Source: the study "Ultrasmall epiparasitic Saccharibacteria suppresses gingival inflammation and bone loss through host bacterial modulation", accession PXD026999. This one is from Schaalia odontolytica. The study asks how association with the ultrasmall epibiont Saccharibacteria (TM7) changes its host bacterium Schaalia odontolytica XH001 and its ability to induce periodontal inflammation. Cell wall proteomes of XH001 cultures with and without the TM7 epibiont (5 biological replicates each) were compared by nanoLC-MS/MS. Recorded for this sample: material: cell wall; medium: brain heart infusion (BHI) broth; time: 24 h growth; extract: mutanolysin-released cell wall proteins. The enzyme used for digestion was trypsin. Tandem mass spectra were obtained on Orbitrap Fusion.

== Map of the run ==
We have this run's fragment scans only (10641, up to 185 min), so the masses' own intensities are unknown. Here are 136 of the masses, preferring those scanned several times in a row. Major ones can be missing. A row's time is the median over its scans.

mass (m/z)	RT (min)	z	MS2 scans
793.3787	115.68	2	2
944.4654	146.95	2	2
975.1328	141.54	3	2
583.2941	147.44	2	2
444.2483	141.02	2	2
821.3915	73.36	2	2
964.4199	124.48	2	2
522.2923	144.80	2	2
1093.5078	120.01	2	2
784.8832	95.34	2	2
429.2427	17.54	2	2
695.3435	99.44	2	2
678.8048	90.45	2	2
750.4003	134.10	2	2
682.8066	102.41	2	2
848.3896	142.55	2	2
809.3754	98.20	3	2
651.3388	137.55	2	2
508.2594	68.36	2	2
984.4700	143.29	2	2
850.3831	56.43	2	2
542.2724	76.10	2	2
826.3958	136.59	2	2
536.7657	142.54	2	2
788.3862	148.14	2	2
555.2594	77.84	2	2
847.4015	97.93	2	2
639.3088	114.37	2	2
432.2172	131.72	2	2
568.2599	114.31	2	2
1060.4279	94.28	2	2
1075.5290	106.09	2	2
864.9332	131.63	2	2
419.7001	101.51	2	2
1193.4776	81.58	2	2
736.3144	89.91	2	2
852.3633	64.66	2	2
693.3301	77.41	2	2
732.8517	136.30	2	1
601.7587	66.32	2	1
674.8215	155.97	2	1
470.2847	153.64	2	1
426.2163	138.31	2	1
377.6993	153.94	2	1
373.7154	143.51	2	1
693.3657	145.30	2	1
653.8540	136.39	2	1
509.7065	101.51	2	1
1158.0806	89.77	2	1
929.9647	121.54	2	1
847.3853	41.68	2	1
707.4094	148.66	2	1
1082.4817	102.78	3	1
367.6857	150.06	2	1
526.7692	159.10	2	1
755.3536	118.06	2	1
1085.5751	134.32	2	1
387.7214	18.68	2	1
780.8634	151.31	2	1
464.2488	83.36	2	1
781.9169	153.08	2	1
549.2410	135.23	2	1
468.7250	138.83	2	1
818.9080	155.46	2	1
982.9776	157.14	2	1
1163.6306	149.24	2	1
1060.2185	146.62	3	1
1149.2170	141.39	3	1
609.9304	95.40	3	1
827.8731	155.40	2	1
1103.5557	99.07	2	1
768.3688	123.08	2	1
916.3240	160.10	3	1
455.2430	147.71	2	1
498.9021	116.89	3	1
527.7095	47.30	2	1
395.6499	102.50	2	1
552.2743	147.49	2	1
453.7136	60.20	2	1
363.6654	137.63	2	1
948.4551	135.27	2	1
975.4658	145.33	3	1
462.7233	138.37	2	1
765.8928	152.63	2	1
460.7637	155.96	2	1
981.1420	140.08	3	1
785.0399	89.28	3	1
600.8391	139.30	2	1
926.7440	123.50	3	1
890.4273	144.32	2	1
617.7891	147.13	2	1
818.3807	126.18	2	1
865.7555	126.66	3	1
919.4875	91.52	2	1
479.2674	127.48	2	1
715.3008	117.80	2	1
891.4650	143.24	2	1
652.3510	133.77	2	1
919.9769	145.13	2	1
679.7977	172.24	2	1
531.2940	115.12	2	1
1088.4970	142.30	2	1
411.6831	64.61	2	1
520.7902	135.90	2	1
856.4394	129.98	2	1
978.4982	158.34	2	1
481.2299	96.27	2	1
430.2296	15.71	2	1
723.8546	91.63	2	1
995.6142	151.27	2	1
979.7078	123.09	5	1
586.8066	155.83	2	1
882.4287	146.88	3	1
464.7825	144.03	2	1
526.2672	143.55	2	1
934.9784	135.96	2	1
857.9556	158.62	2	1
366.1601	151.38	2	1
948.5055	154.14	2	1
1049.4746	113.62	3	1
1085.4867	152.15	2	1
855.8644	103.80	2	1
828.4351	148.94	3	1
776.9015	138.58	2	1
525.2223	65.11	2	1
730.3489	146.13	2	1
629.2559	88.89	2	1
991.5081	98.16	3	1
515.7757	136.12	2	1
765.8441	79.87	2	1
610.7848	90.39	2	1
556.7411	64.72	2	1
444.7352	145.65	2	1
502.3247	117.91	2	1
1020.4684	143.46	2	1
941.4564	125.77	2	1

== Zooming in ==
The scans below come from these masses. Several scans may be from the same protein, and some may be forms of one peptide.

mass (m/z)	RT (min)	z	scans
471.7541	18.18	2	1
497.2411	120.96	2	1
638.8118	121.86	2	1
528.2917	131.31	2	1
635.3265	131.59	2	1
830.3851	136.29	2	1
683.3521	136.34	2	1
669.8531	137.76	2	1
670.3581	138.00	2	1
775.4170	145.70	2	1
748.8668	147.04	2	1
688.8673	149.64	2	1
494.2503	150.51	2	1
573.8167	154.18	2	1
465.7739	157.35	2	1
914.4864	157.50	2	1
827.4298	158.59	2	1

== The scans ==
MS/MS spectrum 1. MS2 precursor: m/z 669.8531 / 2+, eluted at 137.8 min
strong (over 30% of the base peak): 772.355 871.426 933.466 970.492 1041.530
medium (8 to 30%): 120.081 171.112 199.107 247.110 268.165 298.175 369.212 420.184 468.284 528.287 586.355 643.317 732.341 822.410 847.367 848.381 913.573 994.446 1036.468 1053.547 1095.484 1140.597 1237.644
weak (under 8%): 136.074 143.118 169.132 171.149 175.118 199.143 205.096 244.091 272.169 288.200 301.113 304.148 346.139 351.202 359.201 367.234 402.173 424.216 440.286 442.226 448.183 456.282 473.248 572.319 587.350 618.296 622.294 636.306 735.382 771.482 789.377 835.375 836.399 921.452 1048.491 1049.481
Fragment annotation: 175.118 is y1 +R; 272.169 is y2 +P; 528.287 is y5 +GQA; 643.317 is y6 +D; 772.355 is y7 +E; 871.426 is y8 +V; 970.492 is y9 +V; 1041.530 is y10 +A; 1140.597 is y11 +V; 1237.644 is y12 +P; 199.107 is b2 +TP; 298.175 is b3 +V; 369.212 is b4 +A; 468.284 is b5 +V; 351.202 is b4-H2O; 171.112 is a2; 440.286 is a5; 171.149 is internal VV-CO; 199.143 is internal VV; 268.165 is internal PVA; 301.113 is internal DGQ; 367.234 is internal PVAV
Potential peptides:
#1 TPVAVVEDGQAPR (confidence 99%)
Source protein: Uncharacterized protein (APY09_09320, A0A0V8RQC5)

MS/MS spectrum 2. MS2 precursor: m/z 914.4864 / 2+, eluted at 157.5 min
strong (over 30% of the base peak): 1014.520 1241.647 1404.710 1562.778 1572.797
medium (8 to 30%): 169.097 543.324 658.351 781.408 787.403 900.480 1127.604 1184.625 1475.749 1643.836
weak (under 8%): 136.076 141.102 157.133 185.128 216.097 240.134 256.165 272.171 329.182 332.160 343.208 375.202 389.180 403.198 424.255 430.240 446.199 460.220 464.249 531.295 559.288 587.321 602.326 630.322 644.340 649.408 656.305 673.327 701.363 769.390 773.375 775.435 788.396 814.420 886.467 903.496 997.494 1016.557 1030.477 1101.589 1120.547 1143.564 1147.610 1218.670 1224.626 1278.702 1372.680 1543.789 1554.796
Fragment annotation: 272.171 is y2 +PR; 343.208 is y3 +A; 430.240 is y4 +S; 543.324 is y5 +I; 658.351 is y6 +D; 900.480 is y8 +LE; 1014.520 is y9 +N; 1127.604 is y10 +I; 1184.625 is y11 +G; 1241.647 is y12 +G; 1404.710 is y13 +Y; 1475.749 is y14 +A; 1572.797 is y15 +P; 1643.836 is y16 +A; 185.128 is b2 +AI; 256.165 is b3 +A; 424.255 is b5 +PA; 587.321 is b6 +Y; 644.340 is b7 +G; 701.363 is b8 +G; 769.390 is y7-H2O; 997.494 is y9-NH3; 1224.626 is y12-NH3; 1554.796 is y15-H2O; 157.133 is a2; 141.102 is internal AP-CO; 169.097 is internal AP; 240.134 is internal APA; 332.160 is internal PAY; 389.180 is internal PAYG; 403.198 is internal APAY; 446.199 is internal PAYGG; 559.288 is internal PAYGGI; 136.076 is immonium Y
Potential peptides:
#1 AIAPAYGGINLEDISAPR (confidence 99%)
Source protein: Malate dehydrogenase (APY09_09990, A0A0V8RQA1)

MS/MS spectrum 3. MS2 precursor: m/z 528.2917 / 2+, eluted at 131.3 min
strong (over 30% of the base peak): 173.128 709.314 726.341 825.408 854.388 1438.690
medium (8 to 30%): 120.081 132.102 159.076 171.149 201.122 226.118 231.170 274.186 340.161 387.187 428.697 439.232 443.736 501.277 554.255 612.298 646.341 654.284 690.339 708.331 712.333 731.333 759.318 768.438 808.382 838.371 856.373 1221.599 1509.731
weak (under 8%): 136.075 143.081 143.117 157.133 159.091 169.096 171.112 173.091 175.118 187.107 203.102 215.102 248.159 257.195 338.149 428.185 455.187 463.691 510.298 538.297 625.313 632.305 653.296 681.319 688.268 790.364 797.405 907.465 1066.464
Fragment annotation: 132.102 is y1 +L; 231.170 is y2 +V; 159.076 is b2 +TG; 387.187 is b4 +ID; 612.298 is b6 +PQ; 726.341 is b7 +N; 825.408 is b8 +V; 708.331 is b7-H2O; 709.314 is b7-NH3; 808.382 is b8-NH3; 340.161 is internal PQN; 439.232 is internal PQNV; 455.187 is internal DPQN; 538.297 is internal PQNVV
Potential peptides:
#1 TGIDPQNVVL (confidence 99%)
Source protein: Ribonuclease J (rnj, A0A2X0VEJ6)

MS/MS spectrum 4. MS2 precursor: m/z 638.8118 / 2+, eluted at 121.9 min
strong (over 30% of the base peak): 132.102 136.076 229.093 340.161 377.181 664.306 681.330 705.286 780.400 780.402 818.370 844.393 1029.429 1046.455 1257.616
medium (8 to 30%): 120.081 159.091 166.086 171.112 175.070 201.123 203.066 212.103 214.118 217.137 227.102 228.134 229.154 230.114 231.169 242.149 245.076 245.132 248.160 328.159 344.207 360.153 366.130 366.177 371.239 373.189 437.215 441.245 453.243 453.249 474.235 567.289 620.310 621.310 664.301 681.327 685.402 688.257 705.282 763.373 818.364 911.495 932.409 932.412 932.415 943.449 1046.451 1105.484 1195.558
Fragment annotation: 132.102 is y1 +L; 231.169 is y2 +V; 911.495 is y8; 203.066 is b2 +SD; 366.130 is b3 +Y; 705.282 is b6 +PNQ; 818.370 is b7 +I; 932.412 is b8 +N; 1046.455 is b9 +N; 441.245 is y4-H2O; 688.257 is b6-NH3; 1029.429 is b9-NH3; 175.070 is a2; 328.159 is internal NNV; 340.161 is internal PNQ; 453.243 is internal PNQI; 567.289 is internal PNQIN; 681.330 is internal PNQINN; 136.076 is immonium Y
Potential peptides:
#1 SDYPNQINNVL (confidence 99%)
Source protein: Malate dehydrogenase (APY09_09990, A0A0V8RQA1)

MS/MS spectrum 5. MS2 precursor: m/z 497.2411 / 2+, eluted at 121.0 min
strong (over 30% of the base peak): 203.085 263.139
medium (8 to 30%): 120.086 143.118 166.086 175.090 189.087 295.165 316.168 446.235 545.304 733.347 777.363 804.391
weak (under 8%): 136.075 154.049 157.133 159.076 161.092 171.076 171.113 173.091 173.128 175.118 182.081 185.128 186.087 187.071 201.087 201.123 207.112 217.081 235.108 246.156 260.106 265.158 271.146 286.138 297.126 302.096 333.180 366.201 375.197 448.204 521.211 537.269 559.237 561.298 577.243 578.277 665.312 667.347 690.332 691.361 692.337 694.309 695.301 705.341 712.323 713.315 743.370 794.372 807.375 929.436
Fragment annotation: 175.118 is y1 +R; 246.156 is y2 +A; 561.298 is y5 +EVS; 733.347 is y7 +GD; 804.391 is y8 +A; 189.087 is b2 +TS; 171.076 is b2-H2O; 161.092 is a2
Potential peptides:
#1 TSAGDEVSAR as its M+1 isotope (confidence 55%)
#2 something else (confidence 45%)
Source protein: Helicase ATP-binding domain-containing protein (APY09_09770, A0A0V8RQK2), if the peptide is right

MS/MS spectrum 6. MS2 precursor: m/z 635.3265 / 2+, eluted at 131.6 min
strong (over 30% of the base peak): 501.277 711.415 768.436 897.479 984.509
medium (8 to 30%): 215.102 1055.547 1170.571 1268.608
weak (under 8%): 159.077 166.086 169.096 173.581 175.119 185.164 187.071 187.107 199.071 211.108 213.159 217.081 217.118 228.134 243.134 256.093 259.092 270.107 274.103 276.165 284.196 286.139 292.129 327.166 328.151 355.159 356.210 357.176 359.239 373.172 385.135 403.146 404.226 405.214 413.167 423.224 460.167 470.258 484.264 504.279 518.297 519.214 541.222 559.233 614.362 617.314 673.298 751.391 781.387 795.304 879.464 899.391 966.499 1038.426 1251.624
Fragment annotation: 175.119 is y1 +R; 276.165 is y2 +T; 404.226 is y3 +Q; 501.277 is y4 +P; 614.362 is y5 +L; 711.415 is y6 +P; 356.210 is y6++; 768.436 is y7 +G; 897.479 is y8 +E; 984.509 is y9 +S; 1055.547 is y10 +A; 1170.571 is y11 +D; 215.102 is b2 +VD; 286.139 is b3 +A; 373.172 is b4 +S; 559.233 is b6 +EG; 879.464 is y8-H2O; 966.499 is y9-H2O; 355.159 is b4-H2O; 541.222 is b6-H2O; 187.107 is a2; 159.077 is internal AS; 187.071 is internal DA; 199.071 is internal SE-H2O; 217.081 is internal SE; 256.093 is internal DAS-H2O; 274.103 is internal DAS; 327.166 is internal PQT; 403.146 is internal DASE
Potential peptides:
#1 VDASEGPLPQTR (confidence 99%)
Source protein: Large ribosomal subunit assembly factor BipA (bipA, A0A0V8RXR6)

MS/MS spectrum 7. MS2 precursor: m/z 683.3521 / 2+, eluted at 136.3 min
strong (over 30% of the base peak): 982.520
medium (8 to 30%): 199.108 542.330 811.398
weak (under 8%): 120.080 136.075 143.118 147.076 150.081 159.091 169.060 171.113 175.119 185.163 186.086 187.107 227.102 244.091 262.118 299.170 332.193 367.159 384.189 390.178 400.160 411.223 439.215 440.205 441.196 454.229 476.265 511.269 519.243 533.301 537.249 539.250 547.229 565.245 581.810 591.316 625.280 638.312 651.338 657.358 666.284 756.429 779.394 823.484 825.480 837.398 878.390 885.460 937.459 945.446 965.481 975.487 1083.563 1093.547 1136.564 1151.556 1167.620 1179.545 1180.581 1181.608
Fragment annotation: 332.193 is y4; 542.330 is y6 +PI; 657.358 is y7 +D; 756.429 is y8 +V; 885.460 is y9 +E; 982.520 is y10 +P; 1083.563 is y11 +T; 186.086 is b2 +AN; 384.189 is b4 +PT; 187.107 is y2-NH3; 965.481 is y10-NH3; 581.810 is y12-H2O++; 169.060 is b2-NH3; 367.159 is b4-NH3; 143.118 is internal IG-CO; 171.113 is internal IG; 199.108 is internal PT; 227.102 is internal PE; 299.170 is internal IGAG; 441.196 is internal PEVD; 651.338 is internal PEVDPI
Potential peptides:
#1 ANPTPEVDPIGAGK (confidence 99%)
Source protein: Malate dehydrogenase (APY09_09990, A0A0V8RQA1)

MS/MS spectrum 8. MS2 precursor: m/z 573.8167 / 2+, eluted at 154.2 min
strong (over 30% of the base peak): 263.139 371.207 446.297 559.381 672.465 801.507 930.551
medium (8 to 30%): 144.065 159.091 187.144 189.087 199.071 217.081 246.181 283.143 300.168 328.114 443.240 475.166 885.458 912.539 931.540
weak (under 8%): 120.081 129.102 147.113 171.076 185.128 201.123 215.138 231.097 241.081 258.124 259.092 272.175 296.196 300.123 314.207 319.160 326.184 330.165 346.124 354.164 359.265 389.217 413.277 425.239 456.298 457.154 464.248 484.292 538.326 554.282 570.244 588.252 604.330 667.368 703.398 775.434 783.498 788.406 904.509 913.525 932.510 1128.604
Fragment annotation: 147.113 is y1 +K; 246.181 is y2 +V; 359.265 is y3 +I; 446.297 is y4 +S; 559.381 is y5 +I; 672.465 is y6 +I; 801.507 is y7 +E; 930.551 is y8 +E; 217.081 is b2 +DT; 346.124 is b3 +E; 475.166 is b4 +E; 588.252 is b5 +I; 129.102 is y1-H2O; 783.498 is y7-H2O; 912.539 is y8-H2O; 913.525 is y8-NH3; 199.071 is b2-H2O; 328.114 is b3-H2O; 457.154 is b4-H2O; 570.244 is b5-H2O; 189.087 is a2; 201.123 is internal IS; 231.097 is internal TE; 241.081 is internal EE-H2O; 259.092 is internal EE; 296.196 is internal IIS-H2O; 314.207 is internal IIS; 413.277 is internal ISIV
Potential peptides:
#1 DTEEIISIVK (confidence 99%)
Source protein: Malate dehydrogenase (APY09_09990, A0A0V8RQA1)

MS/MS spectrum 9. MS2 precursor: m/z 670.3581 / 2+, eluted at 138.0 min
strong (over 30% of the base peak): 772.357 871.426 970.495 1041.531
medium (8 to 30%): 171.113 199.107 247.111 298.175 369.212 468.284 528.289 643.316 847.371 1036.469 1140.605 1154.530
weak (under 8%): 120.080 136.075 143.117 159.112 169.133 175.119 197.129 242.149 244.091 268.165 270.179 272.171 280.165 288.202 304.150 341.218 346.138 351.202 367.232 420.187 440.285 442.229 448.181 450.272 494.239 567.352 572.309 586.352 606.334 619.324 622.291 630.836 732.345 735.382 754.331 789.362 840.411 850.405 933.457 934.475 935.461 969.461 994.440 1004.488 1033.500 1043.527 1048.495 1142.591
Fragment annotation: 175.119 is y1 +R; 272.171 is y2 +P; 528.289 is y5 +GQA; 643.316 is y6 +D; 772.357 is y7 +E; 871.426 is y8 +V; 970.495 is y9 +V; 1041.531 is y10 +A; 1140.605 is y11 +V; 619.324 is y12++ +P; 199.107 is b2 +TP; 298.175 is b3 +V; 369.212 is b4 +A; 468.284 is b5 +V; 567.352 is b6 +V; 280.165 is b3-H2O; 351.202 is b4-H2O; 450.272 is b5-H2O; 171.113 is a2; 270.179 is a3; 341.218 is a4; 440.285 is a5; 169.133 is internal PV-CO; 197.129 is internal PV; 268.165 is internal PVA; 367.232 is internal PVAV
Potential peptides:
#1 TPVAVVEDGQAPR as its M+1 isotope (confidence 99%)
Source protein: Uncharacterized protein (APY09_09320, A0A0V8RQC5)

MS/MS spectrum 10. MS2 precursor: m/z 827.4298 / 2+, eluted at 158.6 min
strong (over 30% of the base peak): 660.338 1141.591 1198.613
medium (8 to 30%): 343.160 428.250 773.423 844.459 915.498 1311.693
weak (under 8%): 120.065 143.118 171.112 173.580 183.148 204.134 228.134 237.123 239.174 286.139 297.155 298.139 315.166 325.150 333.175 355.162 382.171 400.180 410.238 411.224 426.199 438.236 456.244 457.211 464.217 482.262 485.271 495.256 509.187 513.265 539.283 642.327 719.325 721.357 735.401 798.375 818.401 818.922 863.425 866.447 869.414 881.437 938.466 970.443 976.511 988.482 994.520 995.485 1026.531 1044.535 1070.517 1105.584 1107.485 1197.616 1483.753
Fragment annotation: 204.134 is y2 +GK; 333.175 is y3 +E; 464.217 is y4 +M; 660.338 is y6 +PV; 773.423 is y7 +L; 844.459 is y8 +A; 915.498 is y9 +A; 1044.535 is y10 +E; 1141.591 is y11 +P; 1198.613 is y12 +G; 1311.693 is y13 +I; 1483.753 is y15 +GD; 171.112 is b2 +GL; 228.134 is b3 +G; 343.160 is b4 +D; 456.244 is b5 +I; 513.265 is b6 +G; 881.437 is b10; 994.520 is b11 +L; 315.166 is y3-H2O; 642.327 is y6-H2O; 1026.531 is y10-H2O; 325.150 is b4-H2O; 438.236 is b5-H2O; 495.256 is b6-H2O; 721.357 is b8-H2O; 863.425 is b10-H2O; 976.511 is b11-H2O; 143.118 is a2; 428.250 is a5; 485.271 is a6; 818.922 is prec-NH3++; 286.139 is internal LGD; 298.139 is internal PEA; 355.162 is internal GPEA; 457.211 is internal PVME; 482.262 is internal PEAAL
Potential peptides:
#1 GLGDIGPEAALPVMEGK (confidence 99%)
Source protein: Malate dehydrogenase (APY09_09990, A0A0V8RQA1)

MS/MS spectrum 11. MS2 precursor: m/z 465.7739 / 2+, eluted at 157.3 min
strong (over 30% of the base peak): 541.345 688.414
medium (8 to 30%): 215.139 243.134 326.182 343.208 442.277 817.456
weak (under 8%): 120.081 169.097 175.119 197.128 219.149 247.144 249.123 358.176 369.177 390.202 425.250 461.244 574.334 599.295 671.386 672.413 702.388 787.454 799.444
Fragment annotation: 175.119 is y1 +R; 343.208 is y3 +PA; 442.277 is y4 +V; 541.345 is y5 +V; 688.414 is y6 +F; 817.456 is y7 +E; 243.134 is b2 +LE; 390.202 is b3 +F; 326.182 is y3-NH3; 425.250 is y4-NH3; 671.386 is y6-NH3; 799.444 is y7-H2O; 215.139 is a2; 169.097 is internal PA; 197.128 is internal VP; 219.149 is internal FV-CO; 247.144 is internal FV; 120.081 is immonium F
Potential peptides:
#1 LEFVVPAR (confidence 99%)
Source protein: Large ribosomal subunit assembly factor BipA (bipA, A0A0V8RXR6)

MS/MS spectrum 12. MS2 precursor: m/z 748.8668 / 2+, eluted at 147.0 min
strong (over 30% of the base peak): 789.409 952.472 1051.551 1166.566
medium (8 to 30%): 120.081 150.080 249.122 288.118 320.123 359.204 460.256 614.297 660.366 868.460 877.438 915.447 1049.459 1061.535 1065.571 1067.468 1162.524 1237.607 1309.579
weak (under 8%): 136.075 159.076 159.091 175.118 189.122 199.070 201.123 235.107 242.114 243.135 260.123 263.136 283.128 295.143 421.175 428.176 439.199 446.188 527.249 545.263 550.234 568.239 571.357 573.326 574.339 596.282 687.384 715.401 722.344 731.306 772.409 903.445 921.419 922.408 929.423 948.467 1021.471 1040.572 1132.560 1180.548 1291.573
Fragment annotation: 175.118 is y1 +R; 359.204 is y3 +PS; 460.256 is y4 +T; 573.326 is y5 +L; 660.366 is y6 +S; 789.409 is y7 +E; 952.472 is y8 +Y; 1051.551 is y9 +V; 1166.566 is y10 +D; 1237.607 is y11 +A; 159.076 is b2 +SA; 260.123 is b3 +T; 446.188 is b5 +AD; 545.263 is b6 +V; 242.114 is b3-H2O; 428.176 is b5-H2O; 527.249 is b6-H2O; 201.123 is internal SL; 288.118 is internal TAD; 136.075 is immonium Y
Potential peptides:
#1 SATADVYESLTPSR (confidence 99%)
Source protein: Large ribosomal subunit assembly factor BipA (bipA, A0A0V8RXR6)

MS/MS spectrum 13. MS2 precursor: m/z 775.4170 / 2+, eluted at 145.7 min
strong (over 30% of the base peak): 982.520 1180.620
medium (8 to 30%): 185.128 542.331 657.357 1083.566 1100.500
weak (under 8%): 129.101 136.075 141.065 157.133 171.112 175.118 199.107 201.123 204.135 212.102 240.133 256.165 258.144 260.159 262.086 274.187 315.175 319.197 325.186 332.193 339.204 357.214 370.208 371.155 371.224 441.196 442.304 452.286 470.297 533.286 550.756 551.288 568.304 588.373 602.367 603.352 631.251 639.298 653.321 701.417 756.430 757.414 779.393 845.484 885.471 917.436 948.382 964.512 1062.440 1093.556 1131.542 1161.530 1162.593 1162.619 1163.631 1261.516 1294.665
Against scan 7, the neutral mass is about 184.13 Da heavier. The peaks in common include that scan's y4, y6, y7, y8, y9, y10 and y11. Shifted by that mass: scan 7's b2 to 370.208 (b4 here).
Fragment annotation: 204.135 is y2 +GK; 332.193 is y4 +GA; 542.331 is y6 +PI; 657.357 is y7 +D; 756.430 is y8 +V; 885.471 is y9 +E; 982.520 is y10 +P; 1083.566 is y11 +T; 1180.620 is y12 +P; 1294.665 is y13 +N; 185.128 is b2 +AL; 256.165 is b3 +A; 370.208 is b4 +N; 568.304 is b6 +PT; 129.101 is y1-H2O; 258.144 is y3-NH3; 964.512 is y10-H2O; 533.286 is y11-H2O++; 1162.619 is y12-H2O; 551.288 is b6-NH3; 157.133 is a2; 171.112 is internal IG; 199.107 is internal PT; 212.102 is internal NP; 339.204 is internal PIGA; 441.196 is internal PEVD; 639.298 is internal PTPEVD; 1163.631 is y12-H2O 13C
Potential peptides:
#1 ALANPTPEVDPIGAGK (confidence 99%)
Source protein: Malate dehydrogenase (APY09_09990, A0A0V8RQA1)

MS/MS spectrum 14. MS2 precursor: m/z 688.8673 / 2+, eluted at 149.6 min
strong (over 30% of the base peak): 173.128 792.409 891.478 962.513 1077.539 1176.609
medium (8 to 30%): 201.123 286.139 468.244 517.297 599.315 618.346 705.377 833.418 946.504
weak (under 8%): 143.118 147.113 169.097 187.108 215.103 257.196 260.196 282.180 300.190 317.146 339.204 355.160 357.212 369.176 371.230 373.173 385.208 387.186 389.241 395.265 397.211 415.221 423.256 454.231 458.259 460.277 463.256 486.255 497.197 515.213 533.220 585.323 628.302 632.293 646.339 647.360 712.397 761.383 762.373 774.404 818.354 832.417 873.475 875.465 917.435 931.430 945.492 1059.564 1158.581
Fragment annotation: 147.113 is y1 +K; 260.196 is y2 +I; 389.241 is y3 +E; 460.277 is y4 +A; 517.297 is y5 +G; 618.346 is y6 +T; 705.377 is y7 +S; 792.409 is y8 +S; 891.478 is y9 +V; 962.513 is y10 +A; 1077.539 is y11 +D; 1176.609 is y12 +V; 201.123 is b2 +SI; 300.190 is b3 +V; 415.221 is b4 +D; 486.255 is b5 +A; 585.323 is b6 +V; 371.230 is y3-H2O; 774.404 is y8-H2O; 945.492 is y10-NH3; 282.180 is b3-H2O; 397.211 is b4-H2O; 468.244 is b5-H2O; 173.128 is a2; 458.259 is a5; 169.097 is internal VS-H2O; 187.108 is internal VS; 215.103 is internal VD; 286.139 is internal VDA; 317.146 is internal STGA; 373.173 is internal DAVS; 385.208 is internal VDAV
Potential peptides:
#1 SIVDAVSSTGAEIK (confidence 99%)
Source protein: Malate dehydrogenase (APY09_09990, A0A0V8RQA1)

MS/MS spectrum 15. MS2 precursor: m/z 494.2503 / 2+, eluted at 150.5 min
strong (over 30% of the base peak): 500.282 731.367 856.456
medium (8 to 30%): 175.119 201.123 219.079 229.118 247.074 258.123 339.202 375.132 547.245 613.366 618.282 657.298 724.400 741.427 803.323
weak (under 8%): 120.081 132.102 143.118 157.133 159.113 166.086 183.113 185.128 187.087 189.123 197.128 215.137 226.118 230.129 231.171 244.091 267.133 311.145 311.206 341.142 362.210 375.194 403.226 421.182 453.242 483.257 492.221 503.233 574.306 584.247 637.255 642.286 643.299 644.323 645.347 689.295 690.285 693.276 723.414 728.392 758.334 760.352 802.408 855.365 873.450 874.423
Fragment annotation: 175.119 is y1 +R; 403.226 is y3 +LD; 500.282 is y4 +P; 613.366 is y5 +L; 741.427 is y6 +Q; 856.456 is y7 +D; 247.074 is b2 +MD; 375.132 is b3 +Q; 483.257 is y4-NH3; 723.414 is y6-H2O; 724.400 is y6-NH3; 362.210 is y6-H2O++; 219.079 is a2; 201.123 is internal LD-CO; 229.118 is internal LD; 244.091 is internal DQ; 339.202 is internal QLP
Potential peptides:
#1 MDQLPLDR (confidence 99%)
Source protein: Ribonuclease J (rnj, A0A2X0VEJ6)

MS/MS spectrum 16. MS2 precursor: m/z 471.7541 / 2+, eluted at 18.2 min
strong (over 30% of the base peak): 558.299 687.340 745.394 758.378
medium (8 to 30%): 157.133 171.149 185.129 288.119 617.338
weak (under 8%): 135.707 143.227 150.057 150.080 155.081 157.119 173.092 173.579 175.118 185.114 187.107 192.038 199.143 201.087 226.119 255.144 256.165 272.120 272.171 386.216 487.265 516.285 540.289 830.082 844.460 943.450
Fragment annotation: 175.118 is y1 +R; 272.171 is y2 +P; 386.216 is y3 +N; 487.265 is y4 +T; 558.299 is y5 +A; 687.340 is y6 +E; 758.378 is y7 +A; 185.129 is b2 +AL; 256.165 is b3 +A; 255.144 is y2-NH3; 540.289 is y5-H2O; 157.133 is a2; 155.081 is internal AT-H2O; 173.092 is internal AT; 201.087 is internal AE
Potential peptides:
#1 ALAEATNPR (confidence 99%)
Source protein: Malate dehydrogenase (APY09_09990, A0A0V8RQA1)

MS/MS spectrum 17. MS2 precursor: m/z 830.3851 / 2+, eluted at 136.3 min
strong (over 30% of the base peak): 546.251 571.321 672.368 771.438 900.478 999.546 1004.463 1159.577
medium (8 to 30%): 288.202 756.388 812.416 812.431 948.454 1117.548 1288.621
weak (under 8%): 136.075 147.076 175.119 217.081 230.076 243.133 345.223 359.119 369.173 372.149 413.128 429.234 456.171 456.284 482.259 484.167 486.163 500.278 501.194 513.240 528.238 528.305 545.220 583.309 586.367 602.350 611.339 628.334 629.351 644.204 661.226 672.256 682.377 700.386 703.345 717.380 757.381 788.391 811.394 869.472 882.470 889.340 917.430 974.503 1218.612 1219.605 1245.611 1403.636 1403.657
Fragment annotation: 175.119 is y1 +R; 345.223 is y3 +AV; 571.321 is y5 +PE; 672.368 is y6 +T; 771.438 is y7 +V; 900.478 is y8 +E; 999.546 is y9 +V; 500.278 is y9++; 1159.577 is y10 +C[+57.0215]; 1288.621 is y11 +E; 1403.657 is y12 +D; 372.149 is b4; 501.194 is b5 +E; 661.226 is b6 +C[+57.0215]; 889.340 is b8 +VE; 882.470 is y8-H2O; 484.167 is b5-NH3; 644.204 is b6-NH3; 230.076 is internal ND; 359.119 is internal NDE; 429.234 is internal VEVT
Potential peptides:
#1 AANDEC[+57.0215]VEVTPEAVR (confidence 99%)
Source protein: Large ribosomal subunit assembly factor BipA (bipA, A0A0V8RXR6)

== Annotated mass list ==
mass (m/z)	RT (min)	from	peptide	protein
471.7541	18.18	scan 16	ALAEATNPR	Malate dehydrogenase (A0A0V8RQA1)
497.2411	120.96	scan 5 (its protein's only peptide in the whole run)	TSAGDEVSAR as its M+1 isotope (uncertain)	Helicase ATP-binding domain-containing protein (A0A0V8RQK2), if the peptide is right (rests on one peptide)
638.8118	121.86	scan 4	SDYPNQINNVL	Malate dehydrogenase (A0A0V8RQA1)
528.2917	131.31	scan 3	TGIDPQNVVL	rnj
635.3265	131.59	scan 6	VDASEGPLPQTR	bipA
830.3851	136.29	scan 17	AANDEC[+57.0215]VEVTPEAVR	bipA
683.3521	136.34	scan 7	ANPTPEVDPIGAGK	Malate dehydrogenase (A0A0V8RQA1)
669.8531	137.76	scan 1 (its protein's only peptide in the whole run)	TPVAVVEDGQAPR	Uncharacterized protein (A0A0V8RQC5) (rests on one peptide)
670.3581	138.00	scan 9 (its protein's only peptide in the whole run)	TPVAVVEDGQAPR as its M+1 isotope	Uncharacterized protein (A0A0V8RQC5) (rests on one peptide)
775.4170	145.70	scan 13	ALANPTPEVDPIGAGK	Malate dehydrogenase (A0A0V8RQA1)
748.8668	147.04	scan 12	SATADVYESLTPSR	bipA
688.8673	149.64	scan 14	SIVDAVSSTGAEIK	Malate dehydrogenase (A0A0V8RQA1)
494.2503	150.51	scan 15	MDQLPLDR	rnj
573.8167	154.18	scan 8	DTEEIISIVK	Malate dehydrogenase (A0A0V8RQA1)
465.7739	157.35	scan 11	LEFVVPAR	bipA
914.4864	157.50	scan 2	AIAPAYGGINLEDISAPR	Malate dehydrogenase (A0A0V8RQA1)
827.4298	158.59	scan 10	GLGDIGPEAALPVMEGK	Malate dehydrogenase (A0A0V8RQA1)

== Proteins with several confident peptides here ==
- Scans 2, 4, 7, 8, 10, 13, 14 and 16: 8 peptides of Malate dehydrogenase (APY09_09990, A0A0V8RQA1). These scans cover residues 24-37, 151-167, 188-215, 310-318, 359-374 and 384-394 of its 475 residues.
- Scans 3 and 15: 2 peptides of Ribonuclease J (rnj, A0A2X0VEJ6). These scans cover residues 208-215 and 448-457 of its 594 residues.
- Scans 6, 11, 12 and 17: 4 peptides of Large ribosomal subunit assembly factor BipA (bipA, A0A0V8RXR6). These scans cover residues 115-126, 470-477, 578-591 and 602-616 of its 639 residues.